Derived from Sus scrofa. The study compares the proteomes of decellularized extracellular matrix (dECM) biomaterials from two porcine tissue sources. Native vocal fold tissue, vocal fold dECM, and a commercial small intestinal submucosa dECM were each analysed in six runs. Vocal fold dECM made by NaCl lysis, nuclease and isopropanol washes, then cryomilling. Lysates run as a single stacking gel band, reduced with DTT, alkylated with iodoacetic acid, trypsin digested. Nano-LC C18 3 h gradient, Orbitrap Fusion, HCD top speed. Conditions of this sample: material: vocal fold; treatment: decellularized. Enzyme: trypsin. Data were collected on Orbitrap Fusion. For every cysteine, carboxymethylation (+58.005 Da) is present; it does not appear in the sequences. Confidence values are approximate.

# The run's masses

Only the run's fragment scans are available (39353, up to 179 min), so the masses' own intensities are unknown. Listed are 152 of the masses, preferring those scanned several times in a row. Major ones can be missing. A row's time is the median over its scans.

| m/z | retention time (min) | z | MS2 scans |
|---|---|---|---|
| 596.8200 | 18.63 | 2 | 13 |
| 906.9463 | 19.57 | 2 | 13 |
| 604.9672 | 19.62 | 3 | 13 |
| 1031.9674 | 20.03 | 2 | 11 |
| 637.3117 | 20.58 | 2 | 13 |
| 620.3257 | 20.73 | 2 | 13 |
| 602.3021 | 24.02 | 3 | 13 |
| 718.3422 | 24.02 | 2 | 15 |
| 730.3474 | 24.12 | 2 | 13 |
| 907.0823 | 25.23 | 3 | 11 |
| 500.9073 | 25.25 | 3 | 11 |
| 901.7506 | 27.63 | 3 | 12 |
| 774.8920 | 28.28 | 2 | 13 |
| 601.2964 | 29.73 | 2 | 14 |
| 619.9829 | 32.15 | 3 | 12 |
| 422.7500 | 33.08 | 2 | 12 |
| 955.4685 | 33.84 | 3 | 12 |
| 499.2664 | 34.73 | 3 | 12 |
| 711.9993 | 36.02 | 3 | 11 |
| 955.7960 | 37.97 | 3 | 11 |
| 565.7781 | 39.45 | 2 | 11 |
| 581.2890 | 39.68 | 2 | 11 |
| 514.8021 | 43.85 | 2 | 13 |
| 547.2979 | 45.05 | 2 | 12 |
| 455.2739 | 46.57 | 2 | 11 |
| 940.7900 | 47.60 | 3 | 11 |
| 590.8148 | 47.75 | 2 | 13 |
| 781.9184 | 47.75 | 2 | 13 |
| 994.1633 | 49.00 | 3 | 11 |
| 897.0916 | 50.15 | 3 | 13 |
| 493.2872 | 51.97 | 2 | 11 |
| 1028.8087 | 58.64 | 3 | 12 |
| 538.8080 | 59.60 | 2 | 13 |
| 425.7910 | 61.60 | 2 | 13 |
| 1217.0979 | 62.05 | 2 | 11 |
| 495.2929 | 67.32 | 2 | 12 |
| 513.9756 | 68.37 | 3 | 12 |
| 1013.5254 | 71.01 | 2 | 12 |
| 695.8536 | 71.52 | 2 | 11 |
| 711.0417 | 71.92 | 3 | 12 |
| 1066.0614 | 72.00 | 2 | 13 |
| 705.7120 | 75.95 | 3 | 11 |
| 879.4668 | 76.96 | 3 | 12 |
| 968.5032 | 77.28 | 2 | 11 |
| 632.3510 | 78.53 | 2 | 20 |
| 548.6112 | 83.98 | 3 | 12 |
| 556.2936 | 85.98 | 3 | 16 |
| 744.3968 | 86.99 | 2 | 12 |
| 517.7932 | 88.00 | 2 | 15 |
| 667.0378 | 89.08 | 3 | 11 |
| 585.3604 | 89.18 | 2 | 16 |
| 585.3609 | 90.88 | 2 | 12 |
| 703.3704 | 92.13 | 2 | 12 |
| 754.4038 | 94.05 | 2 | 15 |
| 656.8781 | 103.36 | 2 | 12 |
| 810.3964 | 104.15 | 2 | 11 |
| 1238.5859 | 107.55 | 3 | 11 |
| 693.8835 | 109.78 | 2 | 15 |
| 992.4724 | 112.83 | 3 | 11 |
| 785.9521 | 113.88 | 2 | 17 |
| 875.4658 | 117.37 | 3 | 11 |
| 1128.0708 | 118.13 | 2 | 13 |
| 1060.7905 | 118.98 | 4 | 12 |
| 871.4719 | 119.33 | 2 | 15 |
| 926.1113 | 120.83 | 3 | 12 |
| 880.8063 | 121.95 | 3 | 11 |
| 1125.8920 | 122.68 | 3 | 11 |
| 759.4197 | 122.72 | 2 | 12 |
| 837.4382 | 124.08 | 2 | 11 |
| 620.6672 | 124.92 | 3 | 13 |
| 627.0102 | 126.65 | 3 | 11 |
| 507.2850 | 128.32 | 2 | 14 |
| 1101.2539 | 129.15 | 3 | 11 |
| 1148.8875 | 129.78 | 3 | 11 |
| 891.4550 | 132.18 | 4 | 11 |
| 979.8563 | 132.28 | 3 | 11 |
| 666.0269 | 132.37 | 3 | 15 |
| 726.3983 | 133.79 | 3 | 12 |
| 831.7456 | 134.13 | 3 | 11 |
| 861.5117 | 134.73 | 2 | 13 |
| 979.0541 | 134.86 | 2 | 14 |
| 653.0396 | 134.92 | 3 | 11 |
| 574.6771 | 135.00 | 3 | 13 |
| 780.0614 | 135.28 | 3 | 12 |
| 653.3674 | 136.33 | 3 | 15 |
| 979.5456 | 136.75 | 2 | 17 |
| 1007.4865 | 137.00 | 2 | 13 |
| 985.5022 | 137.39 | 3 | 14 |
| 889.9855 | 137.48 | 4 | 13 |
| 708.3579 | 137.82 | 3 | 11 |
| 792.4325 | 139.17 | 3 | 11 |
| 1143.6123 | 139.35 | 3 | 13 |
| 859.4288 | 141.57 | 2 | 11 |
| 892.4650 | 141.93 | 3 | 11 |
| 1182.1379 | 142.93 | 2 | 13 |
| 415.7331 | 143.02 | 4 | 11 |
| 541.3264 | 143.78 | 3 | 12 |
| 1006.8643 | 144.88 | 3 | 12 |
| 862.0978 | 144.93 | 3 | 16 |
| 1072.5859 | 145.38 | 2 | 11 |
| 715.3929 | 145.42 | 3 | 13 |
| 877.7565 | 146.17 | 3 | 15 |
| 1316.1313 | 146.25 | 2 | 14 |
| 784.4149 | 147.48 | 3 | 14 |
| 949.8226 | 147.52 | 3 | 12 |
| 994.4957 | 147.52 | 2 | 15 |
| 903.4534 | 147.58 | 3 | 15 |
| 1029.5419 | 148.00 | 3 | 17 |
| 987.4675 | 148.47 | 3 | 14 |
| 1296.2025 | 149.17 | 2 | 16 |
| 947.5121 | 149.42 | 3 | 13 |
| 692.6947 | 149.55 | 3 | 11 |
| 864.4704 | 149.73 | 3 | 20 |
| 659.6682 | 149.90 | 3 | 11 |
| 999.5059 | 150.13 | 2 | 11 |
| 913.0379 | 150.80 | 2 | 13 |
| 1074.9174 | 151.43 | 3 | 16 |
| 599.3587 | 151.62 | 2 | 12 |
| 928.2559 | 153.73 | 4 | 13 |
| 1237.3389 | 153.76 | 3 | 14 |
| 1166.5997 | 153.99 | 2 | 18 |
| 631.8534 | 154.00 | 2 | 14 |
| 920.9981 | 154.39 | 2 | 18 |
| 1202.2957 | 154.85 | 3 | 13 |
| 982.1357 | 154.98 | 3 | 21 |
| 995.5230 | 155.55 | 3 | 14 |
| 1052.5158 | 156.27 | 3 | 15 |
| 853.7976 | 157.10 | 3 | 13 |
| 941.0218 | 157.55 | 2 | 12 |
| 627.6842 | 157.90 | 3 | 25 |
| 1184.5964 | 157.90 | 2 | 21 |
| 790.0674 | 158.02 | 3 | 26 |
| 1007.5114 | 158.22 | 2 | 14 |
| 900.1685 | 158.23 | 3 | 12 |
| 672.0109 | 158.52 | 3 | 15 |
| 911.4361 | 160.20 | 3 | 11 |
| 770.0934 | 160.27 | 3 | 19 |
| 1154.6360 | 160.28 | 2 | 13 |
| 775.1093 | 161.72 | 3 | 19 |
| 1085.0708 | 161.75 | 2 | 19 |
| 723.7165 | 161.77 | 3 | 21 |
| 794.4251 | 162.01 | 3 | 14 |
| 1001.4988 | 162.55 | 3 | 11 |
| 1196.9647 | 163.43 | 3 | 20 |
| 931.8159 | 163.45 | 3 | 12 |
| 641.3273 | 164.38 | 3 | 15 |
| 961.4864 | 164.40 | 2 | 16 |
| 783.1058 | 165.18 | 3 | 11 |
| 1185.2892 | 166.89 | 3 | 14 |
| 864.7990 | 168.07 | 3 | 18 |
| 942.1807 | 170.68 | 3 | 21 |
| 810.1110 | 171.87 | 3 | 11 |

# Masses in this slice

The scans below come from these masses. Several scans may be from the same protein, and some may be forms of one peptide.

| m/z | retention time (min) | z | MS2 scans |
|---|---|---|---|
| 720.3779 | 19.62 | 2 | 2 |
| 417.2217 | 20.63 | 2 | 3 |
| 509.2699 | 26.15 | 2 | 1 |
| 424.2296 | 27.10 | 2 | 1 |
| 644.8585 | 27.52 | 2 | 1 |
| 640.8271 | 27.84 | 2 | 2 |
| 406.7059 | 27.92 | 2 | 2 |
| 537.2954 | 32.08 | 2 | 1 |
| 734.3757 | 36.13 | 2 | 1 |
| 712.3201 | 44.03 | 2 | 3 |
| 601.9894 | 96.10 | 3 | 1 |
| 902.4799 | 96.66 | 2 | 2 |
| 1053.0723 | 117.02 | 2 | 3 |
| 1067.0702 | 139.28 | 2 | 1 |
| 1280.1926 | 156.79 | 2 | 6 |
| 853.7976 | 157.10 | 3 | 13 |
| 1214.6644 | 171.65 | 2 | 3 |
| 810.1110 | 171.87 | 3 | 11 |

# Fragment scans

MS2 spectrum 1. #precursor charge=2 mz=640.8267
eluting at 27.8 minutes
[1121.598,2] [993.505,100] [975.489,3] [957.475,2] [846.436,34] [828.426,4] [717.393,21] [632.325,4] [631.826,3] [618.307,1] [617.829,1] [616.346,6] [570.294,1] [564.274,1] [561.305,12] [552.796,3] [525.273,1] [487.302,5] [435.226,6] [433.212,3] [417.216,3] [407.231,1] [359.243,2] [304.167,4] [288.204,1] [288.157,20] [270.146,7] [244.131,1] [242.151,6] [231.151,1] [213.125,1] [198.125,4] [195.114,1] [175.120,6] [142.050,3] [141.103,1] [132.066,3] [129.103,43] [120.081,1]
Top candidate: unknown

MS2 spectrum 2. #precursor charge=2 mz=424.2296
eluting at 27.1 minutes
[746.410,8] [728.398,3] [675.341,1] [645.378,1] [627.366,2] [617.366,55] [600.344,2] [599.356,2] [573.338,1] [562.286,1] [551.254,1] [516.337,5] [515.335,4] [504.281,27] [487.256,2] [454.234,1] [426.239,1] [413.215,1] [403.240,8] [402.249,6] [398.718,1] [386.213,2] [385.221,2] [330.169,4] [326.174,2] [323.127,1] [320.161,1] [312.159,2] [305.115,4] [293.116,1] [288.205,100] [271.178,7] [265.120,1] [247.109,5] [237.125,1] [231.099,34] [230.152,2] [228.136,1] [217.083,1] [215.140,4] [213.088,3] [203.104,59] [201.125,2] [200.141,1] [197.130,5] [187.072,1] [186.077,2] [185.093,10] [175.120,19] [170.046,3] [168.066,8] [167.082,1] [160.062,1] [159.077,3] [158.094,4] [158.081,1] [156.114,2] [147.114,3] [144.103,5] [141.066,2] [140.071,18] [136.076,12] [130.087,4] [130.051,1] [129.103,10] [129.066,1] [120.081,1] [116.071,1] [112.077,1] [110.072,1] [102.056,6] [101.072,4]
Top candidate: TEITDLR [0.99]
From: a variant or close relative of Keratin, type I cytoskeletal 19 (KRT15, A0A8D1UZC1)
Fragment annotation: 102.056 = immonium E | 158.094 = y1-NH3 | 175.120 = y1 | 197.130 = internal IT-H2O | 203.104 = a2 | 213.088 = b2-H2O | 215.140 = internal IT | 217.083 = internal TD | 231.099 = b2 | 271.178 = y2-NH3 | 288.205 = y2 | 312.159 = internal ITD-H2O | 326.174 = b3-H2O | 330.169 = internal ITD | 385.221 = y3-H2O | 487.256 = y4-NH3 | 504.281 = y4 | 599.356 = y5-H2O | 600.344 = y5-NH3 | 617.366 = y5 | 728.398 = y6-H2O | 746.410 = y6

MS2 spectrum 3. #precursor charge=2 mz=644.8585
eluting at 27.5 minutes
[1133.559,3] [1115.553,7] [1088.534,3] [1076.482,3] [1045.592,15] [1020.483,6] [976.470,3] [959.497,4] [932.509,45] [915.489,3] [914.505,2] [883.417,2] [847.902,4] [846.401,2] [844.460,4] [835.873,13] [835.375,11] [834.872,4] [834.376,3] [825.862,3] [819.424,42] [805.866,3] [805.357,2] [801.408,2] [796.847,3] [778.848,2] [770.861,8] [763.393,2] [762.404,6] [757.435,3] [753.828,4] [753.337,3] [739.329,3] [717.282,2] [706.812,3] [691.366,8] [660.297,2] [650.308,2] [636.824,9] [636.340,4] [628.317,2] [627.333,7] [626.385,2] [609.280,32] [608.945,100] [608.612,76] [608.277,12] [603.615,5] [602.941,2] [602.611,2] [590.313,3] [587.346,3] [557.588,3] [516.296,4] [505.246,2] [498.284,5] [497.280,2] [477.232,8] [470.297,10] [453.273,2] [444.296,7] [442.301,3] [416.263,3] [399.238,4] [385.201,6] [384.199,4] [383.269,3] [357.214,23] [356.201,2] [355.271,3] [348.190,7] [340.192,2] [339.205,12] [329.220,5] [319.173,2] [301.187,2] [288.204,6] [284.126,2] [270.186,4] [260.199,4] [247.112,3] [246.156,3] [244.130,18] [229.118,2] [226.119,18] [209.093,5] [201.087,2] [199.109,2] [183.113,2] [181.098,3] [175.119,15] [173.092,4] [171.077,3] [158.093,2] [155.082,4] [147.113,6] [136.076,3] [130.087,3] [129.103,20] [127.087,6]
Top candidate: DKILGATIENSK [0.99]
From: Keratin, type I cytoskeletal 19 (KRT15, A0A8D1UZC1) (or a close relative)
Fragment annotation: 129.103 = y1-H2O | 130.087 = y1-NH3 | 147.113 = y1 | 226.119 = b2-H2O | 244.130 = b2 | 329.220 = a3 | 339.205 = b3-H2O | 340.192 = b3-NH3 | 348.190 = y3 | 355.271 = internal KIL | 357.214 = b3 | 442.301 = a4 | 453.273 = b4-NH3 | 470.297 = b4 | 477.232 = y4 | 587.346 = y11²⁺ | 590.313 = y5 | 691.366 = y6 | 762.404 = y7 | 801.408 = y8-H2O | 819.424 = y8 | 914.505 = y9-H2O | 915.489 = y9-NH3 | 932.509 = y9 | 1045.592 = y10

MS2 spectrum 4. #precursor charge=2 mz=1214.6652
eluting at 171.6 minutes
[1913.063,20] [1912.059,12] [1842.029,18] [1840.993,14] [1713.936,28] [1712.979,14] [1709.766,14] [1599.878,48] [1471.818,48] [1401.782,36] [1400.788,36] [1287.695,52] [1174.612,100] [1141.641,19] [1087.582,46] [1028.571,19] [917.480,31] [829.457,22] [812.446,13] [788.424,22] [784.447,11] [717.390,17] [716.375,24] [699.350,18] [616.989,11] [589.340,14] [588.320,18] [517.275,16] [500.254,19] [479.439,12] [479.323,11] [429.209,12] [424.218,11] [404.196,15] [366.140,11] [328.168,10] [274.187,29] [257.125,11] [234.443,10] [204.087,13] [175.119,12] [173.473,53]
Top candidate: FGAQLAQIQALISGIEAQLSDVR [0.99]
From: Keratin, type I cytoskeletal 19 (KRT15, A0A8D1UZC1) (or a close relative)
Fragment annotation: 175.119 = y1 | 257.125 = internal GAQ | 274.187 = y2 | 404.196 = b4 | 500.254 = b5-NH3 | 517.275 = b5 | 588.320 = b6 | 589.340 = y5 | 699.350 = b7-NH3 | 716.375 = b7 | 717.390 = y6 | 788.424 = y7 | 812.446 = b8-NH3 | 829.457 = b8 | 917.480 = y8 | 1028.571 = b10 | 1087.582 = y10 | 1141.641 = b11 | 1174.612 = y11 | 1287.695 = y12 | 1400.788 = y13 | 1401.782 = y13 M+1 | 1471.818 = y14 | 1599.878 = y15 | 1712.979 = y16 | 1840.993 = y17 | 1912.059 = y18 | 1913.063 = y18 M+1

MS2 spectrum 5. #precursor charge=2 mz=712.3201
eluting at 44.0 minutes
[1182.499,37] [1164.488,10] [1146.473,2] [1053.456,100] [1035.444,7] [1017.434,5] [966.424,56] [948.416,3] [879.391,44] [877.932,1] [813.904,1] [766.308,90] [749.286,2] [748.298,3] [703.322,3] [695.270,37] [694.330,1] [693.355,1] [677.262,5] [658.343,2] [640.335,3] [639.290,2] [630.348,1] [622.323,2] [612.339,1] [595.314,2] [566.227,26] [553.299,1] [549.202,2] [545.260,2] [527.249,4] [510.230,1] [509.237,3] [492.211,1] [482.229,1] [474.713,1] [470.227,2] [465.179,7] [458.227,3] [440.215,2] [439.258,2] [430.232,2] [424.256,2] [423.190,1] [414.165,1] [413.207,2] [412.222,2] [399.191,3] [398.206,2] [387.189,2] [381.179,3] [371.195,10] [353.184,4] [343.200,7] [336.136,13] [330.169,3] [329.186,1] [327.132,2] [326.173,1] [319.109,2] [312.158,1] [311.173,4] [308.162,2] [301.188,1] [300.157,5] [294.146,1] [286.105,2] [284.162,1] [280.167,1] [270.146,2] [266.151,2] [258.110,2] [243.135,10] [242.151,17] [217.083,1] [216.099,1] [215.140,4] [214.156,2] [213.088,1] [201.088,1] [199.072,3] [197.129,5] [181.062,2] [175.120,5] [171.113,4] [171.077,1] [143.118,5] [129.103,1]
Top candidate: AGLESSLAETECR [0.99]
From: a variant or close relative of Keratin, type I cytoskeletal 19 (KRT15, A0A8D1UZC1)
Fragment annotation: 143.118 = internal GL-CO | 171.113 = internal GL | 175.120 = y1 | 199.072 = internal ES-H2O | 201.088 = internal AE | 214.156 = a3 | 215.140 = internal LE-CO | 217.083 = internal ES | 242.151 = b3 | 243.135 = internal LE | 300.157 = internal GLE | 312.158 = internal LES-H2O | 319.109 = y2-NH3 | 330.169 = internal LES | 336.136 = y2 | 343.200 = a4 | 353.184 = b4-H2O | 371.195 = b4 | 387.189 = internal GLES | 430.232 = a5 | 440.215 = b5-H2O | 458.227 = b5 | 465.179 = y3 | 474.713 = y8-H2O²⁺ | 527.249 = b6-H2O | 545.260 = b6 | 549.202 = y4-NH3 | 566.227 = y4 | 630.348 = a7 | 639.290 = y11-H2O²⁺ | 640.335 = b7-H2O | 658.343 = b7 | 677.262 = y5-H2O | 695.270 = y5 | 703.322 = prec-H2O²⁺ | 748.298 = y6-H2O | 749.286 = y6-NH3 | 766.308 = y6 | 879.391 = y7 | 948.416 = y8-H2O | 966.424 = y8 | 1035.444 = y9-H2O | 1053.456 = y9 | 1164.488 = y10-H2O | 1182.499 = y10

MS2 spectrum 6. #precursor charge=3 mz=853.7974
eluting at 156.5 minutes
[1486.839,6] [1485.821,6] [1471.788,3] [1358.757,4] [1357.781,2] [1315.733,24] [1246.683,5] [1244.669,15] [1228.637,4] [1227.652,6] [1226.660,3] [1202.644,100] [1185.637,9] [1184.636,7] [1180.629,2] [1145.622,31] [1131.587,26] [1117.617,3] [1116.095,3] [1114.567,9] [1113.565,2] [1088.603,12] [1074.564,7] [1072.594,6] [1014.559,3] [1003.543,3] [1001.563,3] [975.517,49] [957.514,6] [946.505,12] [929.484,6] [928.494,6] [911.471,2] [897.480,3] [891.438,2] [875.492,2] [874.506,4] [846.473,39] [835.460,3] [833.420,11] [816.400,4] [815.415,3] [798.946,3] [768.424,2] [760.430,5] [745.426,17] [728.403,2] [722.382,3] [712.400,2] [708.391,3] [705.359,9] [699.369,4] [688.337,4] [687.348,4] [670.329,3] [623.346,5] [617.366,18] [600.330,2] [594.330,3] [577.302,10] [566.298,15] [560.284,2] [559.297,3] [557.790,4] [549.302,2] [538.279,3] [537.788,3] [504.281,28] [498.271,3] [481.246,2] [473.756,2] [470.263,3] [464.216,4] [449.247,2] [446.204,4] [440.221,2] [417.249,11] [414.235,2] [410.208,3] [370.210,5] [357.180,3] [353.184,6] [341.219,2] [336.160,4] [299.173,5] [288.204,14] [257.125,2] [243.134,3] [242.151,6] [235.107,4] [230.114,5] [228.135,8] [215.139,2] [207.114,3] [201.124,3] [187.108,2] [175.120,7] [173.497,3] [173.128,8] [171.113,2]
Top candidate: YATQLQQIQGLIGGLETQLSELR [0.99]
From: a variant or close relative of Keratin, type I cytoskeletal 19 (KRT15, A0A8D1UZC1)
Fragment annotation: 171.113 = internal GL | 173.128 = internal LS-CO | 175.120 = y1 | 201.124 = internal LS | 207.114 = a2 | 215.139 = internal LE-CO | 228.135 = internal IGG | 230.114 = internal TQ | 235.107 = b2 | 242.151 = internal QL | 243.134 = internal LE | 257.125 = internal QQ | 288.204 = y2 | 299.173 = internal IQG | 336.160 = b3 | 341.219 = internal GLIG | 357.180 = internal GGLE | 370.210 = internal QLQ | 414.235 = internal ATQL | 417.249 = y3 | 446.204 = b4-H2O | 464.216 = b4 | 498.271 = internal QLQQ | 504.281 = y4 | 559.297 = b5-H2O | 577.302 = b5 | 617.366 = y5 | 687.348 = b6-H2O | 688.337 = b6-NH3 | 705.359 = b6 | 728.403 = y6-NH3 | 745.426 = y6 | 798.946 = y15-NH3²⁺ | 815.415 = b7-H2O | 816.400 = b7-NH3 | 833.420 = b7 | 846.473 = y7 | 928.494 = b8-H2O | 929.484 = b8-NH3 | 946.505 = b8 | 957.514 = y8-H2O | 975.517 = y8 | 1074.564 = b9 | 1088.603 = y9 | 1113.565 = b10-H2O | 1114.567 = b10-NH3 | 1131.587 = b10 | 1145.622 = y10 | 1184.636 = y11-H2O | 1185.637 = y11-H2O M+1 | 1202.644 = y11 | 1226.660 = b11-H2O | 1227.652 = b11-NH3 | 1244.669 = b11 | 1315.733 = y12 | 1471.788 = b14 | 1485.821 = y14

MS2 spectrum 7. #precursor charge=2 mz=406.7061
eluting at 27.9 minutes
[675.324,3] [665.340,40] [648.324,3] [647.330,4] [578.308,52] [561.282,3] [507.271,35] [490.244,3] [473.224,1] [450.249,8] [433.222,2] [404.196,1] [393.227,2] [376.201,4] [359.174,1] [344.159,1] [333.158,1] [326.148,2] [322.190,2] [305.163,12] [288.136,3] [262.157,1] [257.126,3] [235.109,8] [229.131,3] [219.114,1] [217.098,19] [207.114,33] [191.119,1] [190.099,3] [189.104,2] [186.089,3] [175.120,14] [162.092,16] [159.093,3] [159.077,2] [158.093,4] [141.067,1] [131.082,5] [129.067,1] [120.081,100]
Top candidate: FSAGGAFR [0.99]
From: Keratin, type I cytoskeletal 19 (KRT15, A0A8D1UZC1) (or a close relative)
Fragment annotation: 120.081 = immonium F | 129.067 = internal AG | 131.082 = internal SA-CO | 141.067 = internal SA-H2O | 158.093 = y1-NH3 | 159.077 = internal SA | 175.120 = y1 | 186.089 = internal AGG | 191.119 = internal AF-CO | 207.114 = a2 | 217.098 = b2-H2O | 219.114 = internal AF | 235.109 = b2 | 257.126 = internal AGGA | 288.136 = b3-H2O | 305.163 = y2-NH3 | 322.190 = y2 | 333.158 = internal GGAF | 376.201 = y3-NH3 | 393.227 = y3 | 433.222 = y4-NH3 | 450.249 = y4 | 490.244 = y5-NH3 | 507.271 = y5 | 561.282 = y6-NH3 | 578.308 = y6 | 647.330 = y7-H2O | 665.340 = y7

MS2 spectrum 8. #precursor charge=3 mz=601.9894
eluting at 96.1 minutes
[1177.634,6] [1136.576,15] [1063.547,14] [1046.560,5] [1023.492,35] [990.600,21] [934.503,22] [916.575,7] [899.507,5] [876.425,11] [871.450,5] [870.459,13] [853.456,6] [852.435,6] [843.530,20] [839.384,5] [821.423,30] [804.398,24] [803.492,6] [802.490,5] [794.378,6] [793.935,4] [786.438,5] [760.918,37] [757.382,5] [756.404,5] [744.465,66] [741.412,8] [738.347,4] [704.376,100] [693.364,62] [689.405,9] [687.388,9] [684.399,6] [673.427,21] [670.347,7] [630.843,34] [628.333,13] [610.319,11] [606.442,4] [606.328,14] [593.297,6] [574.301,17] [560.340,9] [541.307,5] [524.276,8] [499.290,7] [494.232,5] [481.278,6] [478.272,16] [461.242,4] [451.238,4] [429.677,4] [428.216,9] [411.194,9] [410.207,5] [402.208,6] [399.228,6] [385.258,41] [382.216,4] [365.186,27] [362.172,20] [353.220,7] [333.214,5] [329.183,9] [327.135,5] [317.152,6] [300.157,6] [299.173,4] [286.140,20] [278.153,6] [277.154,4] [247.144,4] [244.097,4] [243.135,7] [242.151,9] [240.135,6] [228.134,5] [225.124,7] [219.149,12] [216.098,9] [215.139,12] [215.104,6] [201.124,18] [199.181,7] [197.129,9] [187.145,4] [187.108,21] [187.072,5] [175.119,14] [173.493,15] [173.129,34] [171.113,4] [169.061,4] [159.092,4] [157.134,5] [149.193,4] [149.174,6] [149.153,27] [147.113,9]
Top candidate: TVQGLEIELQSQLSMK [0.99]
From: a variant or close relative of Keratin, type I cytoskeletal 19 (KRT15, A0A8D1UZC1)
Fragment annotation: 147.113 = y1 | 173.129 = a2 | 201.124 = b2 | 278.153 = y2 | 299.173 = internal QGL | 300.157 = internal GLE | 329.183 = b3 | 365.186 = y3 | 402.208 = y7-H2O²⁺ | 428.216 = internal QGLE | 461.242 = y4-NH3 | 478.272 = y4 | 481.278 = b5-H2O | 499.290 = b5 | 606.328 = y5 | 610.319 = b6-H2O | 628.333 = b6 | 693.364 = y6 | 741.412 = b7 | 804.398 = y7-NH3 | 821.423 = y7 | 852.435 = b8-H2O | 870.459 = b8 | 934.503 = y8 | 1063.547 = y9

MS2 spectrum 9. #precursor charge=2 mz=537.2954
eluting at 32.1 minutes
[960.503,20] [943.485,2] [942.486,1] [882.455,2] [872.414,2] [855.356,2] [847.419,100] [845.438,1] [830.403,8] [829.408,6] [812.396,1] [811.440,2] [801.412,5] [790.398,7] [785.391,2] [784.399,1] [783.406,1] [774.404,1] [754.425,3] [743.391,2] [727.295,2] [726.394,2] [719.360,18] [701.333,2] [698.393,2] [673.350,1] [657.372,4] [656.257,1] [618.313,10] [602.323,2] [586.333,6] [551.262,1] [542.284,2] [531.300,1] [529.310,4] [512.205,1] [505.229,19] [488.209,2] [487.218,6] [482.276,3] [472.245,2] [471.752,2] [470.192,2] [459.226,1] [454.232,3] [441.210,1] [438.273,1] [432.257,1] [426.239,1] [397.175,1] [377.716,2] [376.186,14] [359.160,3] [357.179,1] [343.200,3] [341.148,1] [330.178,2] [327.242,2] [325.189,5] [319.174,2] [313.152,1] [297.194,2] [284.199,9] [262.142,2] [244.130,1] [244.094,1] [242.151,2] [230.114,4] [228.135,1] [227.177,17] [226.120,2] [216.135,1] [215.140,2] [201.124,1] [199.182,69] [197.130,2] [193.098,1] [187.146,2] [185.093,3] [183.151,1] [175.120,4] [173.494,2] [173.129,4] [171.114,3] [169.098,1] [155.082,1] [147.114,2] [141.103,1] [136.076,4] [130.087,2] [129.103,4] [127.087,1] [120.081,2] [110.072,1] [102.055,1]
Top candidate: ILGATIENS[Formyl]K [0.90]
From: Keratin, type I cytoskeletal 19 (KRT15, A0A8D1UZC1) (or a close relative)
Fragment annotation: 102.055 = immonium E | 129.103 = y1-H2O | 130.087 = y1-NH3 | 147.114 = y1 | 171.114 = internal LG | 187.146 = internal TI-CO | 197.130 = internal TI-H2O | 199.182 = a2 | 215.140 = internal TI | 227.177 = b2 | 230.114 = internal GAT | 242.151 = internal LGA | 244.094 = internal EN | 244.130 = y2-H2O | 262.142 = y2 | 284.199 = b3 | 343.200 = internal LGAT | 357.179 = internal IEN | 359.160 = y3-NH3 | 376.186 = y3 | 438.273 = b5-H2O | 471.752 = y9-H2O²⁺ | 472.245 = y9-NH3²⁺ | 487.218 = y4-H2O | 505.229 = y4 | 618.313 = y5 | 719.360 = y6 | 790.398 = y7 | 829.408 = y8-H2O | 847.419 = y8 | 942.486 = y9-H2O | 943.485 = y9-NH3 | 960.503 = y9

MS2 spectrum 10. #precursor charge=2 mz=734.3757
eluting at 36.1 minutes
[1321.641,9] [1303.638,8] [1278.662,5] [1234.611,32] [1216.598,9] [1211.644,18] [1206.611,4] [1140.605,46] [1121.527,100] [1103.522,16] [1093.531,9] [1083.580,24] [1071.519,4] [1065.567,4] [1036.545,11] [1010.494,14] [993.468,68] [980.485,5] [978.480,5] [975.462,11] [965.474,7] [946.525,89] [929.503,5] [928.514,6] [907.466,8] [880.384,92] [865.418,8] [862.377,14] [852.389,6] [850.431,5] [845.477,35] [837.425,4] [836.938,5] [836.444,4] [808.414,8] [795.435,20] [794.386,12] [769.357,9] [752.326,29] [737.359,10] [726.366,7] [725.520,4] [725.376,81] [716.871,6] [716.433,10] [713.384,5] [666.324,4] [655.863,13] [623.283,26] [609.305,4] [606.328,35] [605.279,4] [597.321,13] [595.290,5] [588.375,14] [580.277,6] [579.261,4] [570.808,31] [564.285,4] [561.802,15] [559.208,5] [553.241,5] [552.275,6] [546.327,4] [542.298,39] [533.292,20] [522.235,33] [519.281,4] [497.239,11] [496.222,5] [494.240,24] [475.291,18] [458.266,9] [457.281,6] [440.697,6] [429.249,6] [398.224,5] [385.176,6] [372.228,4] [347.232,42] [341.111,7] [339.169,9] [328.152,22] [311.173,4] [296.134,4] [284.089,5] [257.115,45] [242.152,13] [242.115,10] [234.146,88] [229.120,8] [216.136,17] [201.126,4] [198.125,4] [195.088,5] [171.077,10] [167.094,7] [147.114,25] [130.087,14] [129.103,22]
Top candidate: [Formyl]-EVAGHTEQLQISK [0.90]
From: Keratin, type I cytoskeletal 19 (KRT15, A0A8D1UZC1) (or a close relative)
Fragment annotation: 129.103 = y1-H2O | 130.087 = y1-NH3 | 147.114 = y1 | 167.094 = internal GH-CO | 195.088 = internal GH | 201.126 = internal IS | 216.136 = y2-H2O | 229.120 = a2 | 234.146 = y2 | 242.152 = internal QL | 257.115 = b2 | 328.152 = b3 | 347.232 = y3 | 385.176 = b4 | 440.697 = b8²⁺ | 457.281 = y4-H2O | 458.266 = y4-NH3 | 475.291 = y4 | 494.240 = a5 | 496.222 = internal HTEQ | 497.239 = b9²⁺ | 522.235 = b5 | 533.292 = y9-H2O²⁺ | 542.298 = y9²⁺ | 561.802 = y10-H2O²⁺ | 570.808 = y10²⁺ | 588.375 = y5 | 595.290 = a6 | 597.321 = y11-H2O²⁺ | 605.279 = b6-H2O | 606.328 = y11²⁺ | 609.305 = b11-NH3²⁺ | 623.283 = b6 | 655.863 = y12²⁺ | 716.433 = y6 | 725.376 = prec-H2O²⁺ | 752.326 = b7 | 845.477 = y7 | 852.389 = a8 | 862.377 = b8-H2O | 880.384 = b8 | 928.514 = y8-H2O | 929.503 = y8-NH3 | 946.525 = y8 | 965.474 = a9 | 975.462 = b9-H2O | 993.468 = b9 | 1065.567 = y9-H2O | 1083.580 = y9 | 1093.531 = a10 | 1103.522 = b10-H2O | 1121.527 = b10 | 1140.605 = y10 | 1211.644 = y11 | 1216.598 = b11-H2O | 1234.611 = b11 | 1303.638 = b12-H2O | 1321.641 = b12

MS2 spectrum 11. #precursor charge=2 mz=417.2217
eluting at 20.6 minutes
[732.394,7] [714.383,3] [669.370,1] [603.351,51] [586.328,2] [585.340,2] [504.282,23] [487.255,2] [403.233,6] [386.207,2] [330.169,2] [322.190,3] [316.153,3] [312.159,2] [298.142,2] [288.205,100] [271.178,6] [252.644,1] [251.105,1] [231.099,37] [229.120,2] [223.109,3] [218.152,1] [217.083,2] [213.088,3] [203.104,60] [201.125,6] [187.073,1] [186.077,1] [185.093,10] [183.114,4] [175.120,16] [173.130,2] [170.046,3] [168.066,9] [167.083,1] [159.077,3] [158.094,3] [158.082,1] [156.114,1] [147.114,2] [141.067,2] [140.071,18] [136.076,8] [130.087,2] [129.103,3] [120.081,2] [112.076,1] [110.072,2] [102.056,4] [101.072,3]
Top candidate: TEVTDLR [0.99]
From: Keratin, type I cytoskeletal 19 (KRT15, A0A8D1UZC1) (or a close relative)
Fragment annotation: 102.056 = immonium E | 158.094 = y1-NH3 | 173.130 = internal VT-CO | 175.120 = y1 | 183.114 = internal VT-H2O | 201.125 = internal VT | 203.104 = a2 | 213.088 = b2-H2O | 217.083 = internal TD | 229.120 = internal EV | 231.099 = b2 | 252.644 = y4²⁺ | 271.178 = y2-NH3 | 288.205 = y2 | 298.142 = internal VTD-H2O | 312.159 = b3-H2O | 316.153 = internal VTD | 330.169 = b3 | 386.207 = y3-NH3 | 403.233 = y3 | 487.255 = y4-NH3 | 504.282 = y4 | 585.340 = y5-H2O | 586.328 = y5-NH3 | 603.351 = y5 | 714.383 = y6-H2O | 732.394 = y6

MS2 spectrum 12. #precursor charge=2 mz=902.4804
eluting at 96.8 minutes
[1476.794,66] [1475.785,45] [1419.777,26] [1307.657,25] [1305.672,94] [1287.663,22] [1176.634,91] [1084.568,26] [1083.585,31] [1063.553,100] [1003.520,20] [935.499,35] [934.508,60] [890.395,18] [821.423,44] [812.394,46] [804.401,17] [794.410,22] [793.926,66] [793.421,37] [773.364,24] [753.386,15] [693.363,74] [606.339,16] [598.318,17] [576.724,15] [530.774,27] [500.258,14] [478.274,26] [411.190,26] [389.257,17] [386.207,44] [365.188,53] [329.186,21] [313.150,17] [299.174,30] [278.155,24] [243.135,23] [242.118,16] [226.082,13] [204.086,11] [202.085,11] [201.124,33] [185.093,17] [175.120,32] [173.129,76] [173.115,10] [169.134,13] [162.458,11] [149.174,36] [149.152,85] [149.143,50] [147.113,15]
Same neutral mass as scan 8, at another charge. The peaks in common include scan 8's y2, y3, y4, y5, y6, y7, y8 and y9.
Top candidate: TVQGLEIELQSQLSMK [0.99]
From: a variant or close relative of Keratin, type I cytoskeletal 19 (KRT15, A0A8D1UZC1)
Fragment annotation: 147.113 = y1 | 173.129 = a2 | 201.124 = b2 | 243.135 = internal LE | 278.155 = y2 | 299.174 = internal QGL | 329.186 = b3 | 365.188 = y3 | 386.207 = b4 | 478.274 = y4 | 606.339 = y5 | 693.363 = y6 | 793.421 = y14-H2O²⁺ | 793.926 = y14-H2O²⁺ M+1 | 804.401 = y7-NH3 | 821.423 = y7 | 934.508 = y8 | 1063.553 = y9 | 1176.634 = y10 | 1287.663 = y11-H2O | 1305.672 = y11 | 1475.785 = y13 | 1476.794 = y13 M+1

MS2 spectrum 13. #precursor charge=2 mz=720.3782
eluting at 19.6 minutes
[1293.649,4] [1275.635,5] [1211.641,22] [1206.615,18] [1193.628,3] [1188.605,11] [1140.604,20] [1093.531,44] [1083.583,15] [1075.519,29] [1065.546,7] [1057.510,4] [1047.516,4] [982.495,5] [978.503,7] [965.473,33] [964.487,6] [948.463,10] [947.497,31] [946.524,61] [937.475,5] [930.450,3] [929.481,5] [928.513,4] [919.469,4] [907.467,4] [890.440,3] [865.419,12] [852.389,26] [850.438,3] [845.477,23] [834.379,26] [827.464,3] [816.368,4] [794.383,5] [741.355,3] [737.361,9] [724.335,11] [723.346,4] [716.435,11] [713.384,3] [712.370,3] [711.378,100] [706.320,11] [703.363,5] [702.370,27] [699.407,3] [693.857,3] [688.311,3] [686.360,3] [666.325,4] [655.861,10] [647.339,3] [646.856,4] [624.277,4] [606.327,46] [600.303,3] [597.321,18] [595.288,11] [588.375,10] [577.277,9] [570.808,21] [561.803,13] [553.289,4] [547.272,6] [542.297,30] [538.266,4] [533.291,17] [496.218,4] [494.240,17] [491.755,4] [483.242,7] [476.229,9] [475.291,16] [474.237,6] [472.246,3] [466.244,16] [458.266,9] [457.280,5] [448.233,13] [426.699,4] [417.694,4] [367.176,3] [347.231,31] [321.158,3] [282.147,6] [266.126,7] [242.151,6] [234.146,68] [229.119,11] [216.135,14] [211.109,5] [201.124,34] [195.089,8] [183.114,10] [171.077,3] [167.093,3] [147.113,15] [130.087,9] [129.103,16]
Compared with scan 10, this peptide measures about 28.00 Da lighter. The peaks in common include that scan's y8, y9, y9²⁺, y10, y10²⁺, y11, y11²⁺ and y12²⁺. Moved by the same mass: that scan's b2 to 229.119, b5 to 494.240, b6 to 595.288, b7 to 724.335, b8 to 852.389.
Top candidate: EVAGHTEQLQISK [0.99]
From: Keratin, type I cytoskeletal 19 (KRT15, A0A8D1UZC1) (or a close relative)
Fragment annotation: 129.103 = y1-H2O | 130.087 = y1-NH3 | 147.113 = y1 | 167.093 = internal GH-CO | 195.089 = internal GH | 201.124 = a2 | 211.109 = b2-H2O | 216.135 = y2-H2O | 229.119 = b2 | 234.146 = y2 | 242.151 = internal QL | 266.126 = internal AGH | 282.147 = b3-H2O | 347.231 = y3 | 367.176 = internal AGHT | 417.694 = b8-H2O²⁺ | 426.699 = b8²⁺ | 457.280 = y4-H2O | 458.266 = y4-NH3 | 466.244 = a5 | 472.246 = internal TEQL | 474.237 = b9-H2O²⁺ | 475.291 = y4 | 476.229 = b5-H2O | 483.242 = b9²⁺ | 494.240 = b5 | 496.218 = internal HTEQ | 533.291 = y9-H2O²⁺ | 538.266 = b10-H2O²⁺ | 542.297 = y9²⁺ | 547.272 = b10²⁺ | 561.803 = y10-H2O²⁺ | 570.808 = y10²⁺ | 577.277 = b6-H2O | 588.375 = y5 | 595.288 = b6 | 597.321 = y11-H2O²⁺ | 606.327 = y11²⁺ | 646.856 = y12-H2O²⁺ | 655.861 = y12²⁺ | 699.407 = y6-NH3 | 706.320 = b7-H2O | 711.378 = prec-H2O²⁺ | 716.435 = y6 | 724.335 = b7 | 827.464 = y7-H2O | 834.379 = b8-H2O | 845.477 = y7 | 852.389 = b8 | 928.513 = y8-H2O | 937.475 = a9 | 946.524 = y8 | 965.473 = b9 | 1065.546 = a10 | 1075.519 = b10-H2O | 1083.583 = y9 | 1093.531 = b10 | 1140.604 = y10 | 1188.605 = b11-H2O | 1193.628 = y11-H2O | 1206.615 = b11 | 1211.641 = y11 | 1275.635 = b12-H2O | 1293.649 = b12

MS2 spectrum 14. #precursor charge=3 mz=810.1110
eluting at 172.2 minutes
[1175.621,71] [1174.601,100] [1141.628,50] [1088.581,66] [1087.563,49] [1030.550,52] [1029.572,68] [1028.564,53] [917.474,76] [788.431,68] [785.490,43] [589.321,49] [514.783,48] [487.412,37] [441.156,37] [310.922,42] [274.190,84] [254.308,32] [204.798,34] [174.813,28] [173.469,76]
Same neutral mass as scan 4, at another charge. Recurring here: scan 4's b10, b11, y2, y7, y8, y10 and y11.
Top candidate: FGAQLAQIQALISGIEAQLSDVR [0.90]
From: Keratin, type I cytoskeletal 19 (KRT15, A0A8D1UZC1) (or a close relative)
Fragment annotation: 274.190 = y2 | 589.321 = y5 | 788.431 = y7 | 917.474 = y8 | 1028.564 = b10 | 1030.550 = y9 | 1087.563 = y10 | 1141.628 = b11 | 1174.601 = y11

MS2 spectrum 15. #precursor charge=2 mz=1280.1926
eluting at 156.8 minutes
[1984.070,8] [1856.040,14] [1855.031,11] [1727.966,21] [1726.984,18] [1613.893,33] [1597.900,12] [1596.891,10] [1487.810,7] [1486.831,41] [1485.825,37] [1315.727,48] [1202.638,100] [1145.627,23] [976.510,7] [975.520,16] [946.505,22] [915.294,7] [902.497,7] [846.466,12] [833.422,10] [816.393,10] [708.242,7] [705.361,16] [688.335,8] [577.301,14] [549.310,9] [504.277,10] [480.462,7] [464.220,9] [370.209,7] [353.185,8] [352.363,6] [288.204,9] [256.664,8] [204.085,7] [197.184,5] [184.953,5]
Same neutral mass as scan 6, at another charge and at about the same time. The peaks in common include scan 6's y2, y4, y7, y8, y10, y11, y12 and y14.
Top candidate: YATQLQQIQGLIGGLETQLSELR [0.99]
From: a variant or close relative of Keratin, type I cytoskeletal 19 (KRT15, A0A8D1UZC1)
Fragment annotation: 288.204 = y2 | 370.209 = internal QLQ | 464.220 = b4 | 504.277 = y4 | 549.310 = a5 | 577.301 = b5 | 688.335 = b6-NH3 | 705.361 = b6 | 816.393 = b7-NH3 | 833.422 = b7 | 846.466 = y7 | 946.505 = b8 | 975.520 = y8 | 1145.627 = y10 | 1202.638 = y11 | 1315.727 = y12 | 1485.825 = y14 | 1486.831 = y14 M+1 | 1613.893 = y15 | 1726.984 = y16 | 1855.031 = y17 | 1856.040 = y17 M+1

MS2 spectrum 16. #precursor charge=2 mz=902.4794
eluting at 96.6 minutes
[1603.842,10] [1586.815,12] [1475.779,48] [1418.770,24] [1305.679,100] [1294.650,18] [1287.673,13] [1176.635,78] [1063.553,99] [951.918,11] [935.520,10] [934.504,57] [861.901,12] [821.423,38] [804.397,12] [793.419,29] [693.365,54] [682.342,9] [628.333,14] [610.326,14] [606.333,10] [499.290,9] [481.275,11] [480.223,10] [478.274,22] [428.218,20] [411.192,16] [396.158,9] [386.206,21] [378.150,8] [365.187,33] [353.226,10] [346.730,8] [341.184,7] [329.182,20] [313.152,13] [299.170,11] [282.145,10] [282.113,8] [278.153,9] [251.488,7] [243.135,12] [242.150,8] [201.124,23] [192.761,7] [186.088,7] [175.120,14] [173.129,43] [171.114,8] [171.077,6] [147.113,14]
Same precursor as scan 12 and at about the same time. The peaks in common include scan 12's y5, y6, y7, y8, y9, y10, y11 and y13.
Top candidate: TVQGLEIELQSQLSMK [0.99]
From: a variant or close relative of Keratin, type I cytoskeletal 19 (KRT15, A0A8D1UZC1)
Fragment annotation: 147.113 = y1 | 171.114 = internal GL | 173.129 = a2 | 186.088 = internal QG | 201.124 = b2 | 242.150 = internal LQ | 243.135 = internal LE | 278.153 = y2 | 299.170 = internal QGL | 329.182 = b3 | 365.187 = y3 | 386.206 = b4 | 428.218 = internal QGLE | 478.274 = y4 | 481.275 = b5-H2O | 499.290 = b5 | 606.333 = y5 | 610.326 = b6-H2O | 628.333 = b6 | 693.365 = y6 | 793.419 = y14-H2O²⁺ | 804.397 = y7-NH3 | 821.423 = y7 | 934.504 = y8 | 1063.553 = y9 | 1176.635 = y10 | 1287.673 = y11-H2O | 1305.679 = y11 | 1418.770 = y12 | 1475.779 = y13 | 1586.815 = y14-NH3 | 1603.842 = y14

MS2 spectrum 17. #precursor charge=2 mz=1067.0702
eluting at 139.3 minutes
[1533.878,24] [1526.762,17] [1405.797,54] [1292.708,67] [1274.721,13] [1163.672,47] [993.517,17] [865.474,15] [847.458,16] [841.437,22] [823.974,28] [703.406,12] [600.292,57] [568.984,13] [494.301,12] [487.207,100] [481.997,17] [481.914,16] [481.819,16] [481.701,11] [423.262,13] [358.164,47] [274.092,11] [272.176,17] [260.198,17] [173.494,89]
Top candidate: [Formyl]-TDLELQIEGLKEELAYLK [0.90]
From: Keratin, type I cytoskeletal 19 (KRT15, A0A8D1UZC1) (or a close relative)
Fragment annotation: 260.198 = y2 | 358.164 = b3 | 423.262 = y3 | 487.207 = b4 | 494.301 = y4 | 600.292 = b5 | 703.406 = y12²⁺ | 823.974 = y14²⁺ | 841.437 = b7 | 847.458 = y7-H2O | 865.474 = y7 | 1163.672 = y10 | 1274.721 = y11-H2O | 1292.708 = y11 | 1405.797 = y12 | 1526.762 = b13 | 1533.878 = y13

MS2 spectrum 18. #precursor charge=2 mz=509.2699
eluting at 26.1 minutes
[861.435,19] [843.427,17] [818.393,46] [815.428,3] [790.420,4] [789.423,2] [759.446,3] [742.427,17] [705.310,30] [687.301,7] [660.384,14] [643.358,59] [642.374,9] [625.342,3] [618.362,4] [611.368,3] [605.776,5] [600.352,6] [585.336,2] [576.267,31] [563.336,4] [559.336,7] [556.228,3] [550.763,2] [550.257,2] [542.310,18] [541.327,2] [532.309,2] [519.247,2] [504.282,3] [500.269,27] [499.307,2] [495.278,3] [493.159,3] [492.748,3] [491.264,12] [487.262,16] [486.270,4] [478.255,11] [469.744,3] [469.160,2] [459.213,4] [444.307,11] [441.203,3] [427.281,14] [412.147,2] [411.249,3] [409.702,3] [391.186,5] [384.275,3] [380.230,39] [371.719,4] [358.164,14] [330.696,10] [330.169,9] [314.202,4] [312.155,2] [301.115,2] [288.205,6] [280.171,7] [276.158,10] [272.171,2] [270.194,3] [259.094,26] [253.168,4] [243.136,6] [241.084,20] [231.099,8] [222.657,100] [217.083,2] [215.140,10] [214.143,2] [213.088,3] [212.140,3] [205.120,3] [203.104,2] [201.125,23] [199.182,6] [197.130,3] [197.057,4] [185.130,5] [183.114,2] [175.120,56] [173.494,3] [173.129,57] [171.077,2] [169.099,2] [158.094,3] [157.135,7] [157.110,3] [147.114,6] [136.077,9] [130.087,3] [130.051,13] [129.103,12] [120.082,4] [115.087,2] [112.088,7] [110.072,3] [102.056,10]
Top candidate: [Formyl]-TEVTDLRR [0.90]
From: Keratin, type I cytoskeletal 19 (KRT15, A0A8D1UZC1) (or a close relative)
Fragment annotation: 102.056 = a1 | 112.088 = immonium R-NH3 | 130.051 = b1 | 157.110 = y1-H2O | 158.094 = y1-NH3 | 173.129 = internal VT-CO | 175.120 = y1 | 183.114 = internal VT-H2O | 201.125 = internal VT | 217.083 = internal TD | 231.099 = a2 | 241.084 = b2-H2O | 259.094 = b2 | 270.194 = internal LR | 280.171 = y4²⁺ | 330.169 = a3 | 330.696 = y5²⁺ | 358.164 = b3 | 371.719 = y6-NH3²⁺ | 380.230 = y6²⁺ | 427.281 = y3-NH3 | 441.203 = b4-H2O | 444.307 = y3 | 459.213 = b4 | 486.270 = internal TDLR | 500.269 = prec-H2O²⁺ | 541.327 = y4-H2O | 542.310 = y4-NH3 | 556.228 = b5-H2O | 559.336 = y4 | 642.374 = y5-H2O | 643.358 = y5-NH3 | 660.384 = y5 | 742.427 = y6-NH3 | 759.446 = y6 | 815.428 = a7 | 843.427 = b7

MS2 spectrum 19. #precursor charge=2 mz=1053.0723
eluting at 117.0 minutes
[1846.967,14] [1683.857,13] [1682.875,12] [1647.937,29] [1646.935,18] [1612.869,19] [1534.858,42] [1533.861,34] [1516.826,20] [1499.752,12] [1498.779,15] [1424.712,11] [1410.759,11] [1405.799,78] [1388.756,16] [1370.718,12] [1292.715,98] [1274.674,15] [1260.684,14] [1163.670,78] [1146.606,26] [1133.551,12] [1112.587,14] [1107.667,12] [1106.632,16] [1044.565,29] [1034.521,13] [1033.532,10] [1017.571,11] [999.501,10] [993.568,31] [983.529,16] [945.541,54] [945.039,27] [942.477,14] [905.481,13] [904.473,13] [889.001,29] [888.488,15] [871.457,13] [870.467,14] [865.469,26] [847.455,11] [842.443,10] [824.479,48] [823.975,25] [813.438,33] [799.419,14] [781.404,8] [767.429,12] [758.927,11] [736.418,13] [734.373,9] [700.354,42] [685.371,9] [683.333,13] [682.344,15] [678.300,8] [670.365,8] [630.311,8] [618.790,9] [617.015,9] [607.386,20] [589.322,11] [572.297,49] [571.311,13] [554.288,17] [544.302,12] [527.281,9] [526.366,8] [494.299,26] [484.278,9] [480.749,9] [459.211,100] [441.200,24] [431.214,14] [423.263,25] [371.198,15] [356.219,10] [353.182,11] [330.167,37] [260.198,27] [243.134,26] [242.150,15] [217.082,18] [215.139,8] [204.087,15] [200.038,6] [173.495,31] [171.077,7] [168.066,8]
Against scan 17, the neutral mass is about 28.00 Da lighter. The peaks in common include scan 17's y3, y4, y7, y10, y11, y12, y13 and y14²⁺. Moved by the same mass: that scan's b3 to 330.167, b4 to 459.211, b5 to 572.297, b7 to 813.438, b13 to 1498.779.
Top candidate: TDLELQIEGLKEELAYLK [0.99]
From: Keratin, type I cytoskeletal 19 (KRT15, A0A8D1UZC1) (or a close relative)
Fragment annotation: 215.139 = internal LE-CO | 217.082 = b2 | 242.150 = internal LQ | 243.134 = internal LE | 260.198 = y2 | 330.167 = b3 | 356.219 = internal LEL | 423.263 = y3 | 431.214 = a4 | 441.200 = b4-H2O | 459.211 = b4 | 484.278 = internal LELQ | 494.299 = y4 | 544.302 = a5 | 554.288 = b5-H2O | 572.297 = b5 | 607.386 = y5 | 682.344 = b6-H2O | 683.333 = b6-NH3 | 685.371 = b12²⁺ | 700.354 = b6 | 736.418 = y6 | 758.927 = y13-NH3²⁺ | 767.429 = y13²⁺ | 813.438 = b7 | 823.975 = y14²⁺ | 824.479 = y14²⁺ M+1 | 847.455 = y7-H2O | 865.469 = y7 | 888.488 = y15²⁺ | 942.477 = b8 | 945.039 = y16²⁺ | 945.541 = y16²⁺ M+1 | 993.568 = y8 | 999.501 = b9 | 1044.565 = prec-NH3²⁺ | 1112.587 = b10 | 1163.670 = y10 | 1292.715 = y11 | 1388.756 = y12-NH3 | 1405.799 = y12 | 1498.779 = b13 | 1516.826 = y13-NH3 | 1533.861 = y13 | 1534.858 = y13 M+1 | 1646.935 = y14 | 1647.937 = y14 M+1 | 1682.875 = b15

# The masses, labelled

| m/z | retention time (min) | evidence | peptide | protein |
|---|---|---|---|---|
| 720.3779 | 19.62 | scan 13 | EVAGHTEQLQISK | KRT15 (or a close relative) |
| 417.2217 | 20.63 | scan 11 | TEVTDLR | KRT15 (or a close relative) |
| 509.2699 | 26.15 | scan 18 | [Formyl]-TEVTDLRR | KRT15 (or a close relative) |
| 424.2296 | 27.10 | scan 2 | TEITDLR | a variant or close relative of KRT15 |
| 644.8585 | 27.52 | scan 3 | DKILGATIENSK | KRT15 (or a close relative) |
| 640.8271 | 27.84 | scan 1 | unknown | - |
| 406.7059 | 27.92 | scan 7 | FSAGGAFR | KRT15 (or a close relative) |
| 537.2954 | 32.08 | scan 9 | ILGATIENS[Formyl]K | KRT15 (or a close relative) |
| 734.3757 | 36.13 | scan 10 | [Formyl]-EVAGHTEQLQISK | KRT15 (or a close relative) |
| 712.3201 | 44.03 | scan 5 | AGLESSLAETECR | a variant or close relative of KRT15 |
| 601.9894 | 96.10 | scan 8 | TVQGLEIELQSQLSMK | a variant or close relative of KRT15 |
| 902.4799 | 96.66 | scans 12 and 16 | TVQGLEIELQSQLSMK | a variant or close relative of KRT15 |
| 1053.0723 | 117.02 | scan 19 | TDLELQIEGLKEELAYLK | KRT15 (or a close relative) |
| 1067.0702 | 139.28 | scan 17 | [Formyl]-TDLELQIEGLKEELAYLK | KRT15 (or a close relative) |
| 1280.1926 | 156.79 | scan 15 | YATQLQQIQGLIGGLETQLSELR | a variant or close relative of KRT15 |
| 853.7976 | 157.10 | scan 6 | YATQLQQIQGLIGGLETQLSELR | a variant or close relative of KRT15 |
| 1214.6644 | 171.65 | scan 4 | FGAQLAQIQALISGIEAQLSDVR | KRT15 (or a close relative) |
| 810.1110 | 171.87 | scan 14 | FGAQLAQIQALISGIEAQLSDVR | KRT15 (or a close relative) |

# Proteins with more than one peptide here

- Scans 2, 3, 4, 5, 6, 7, 8, 9, 10, 11, 12, 13, 14, 15, 16, 17, 18 and 19: 12 peptides of Keratin, type I cytoskeletal 19 (KRT15, A0A8D1UZC1) or of its close relatives.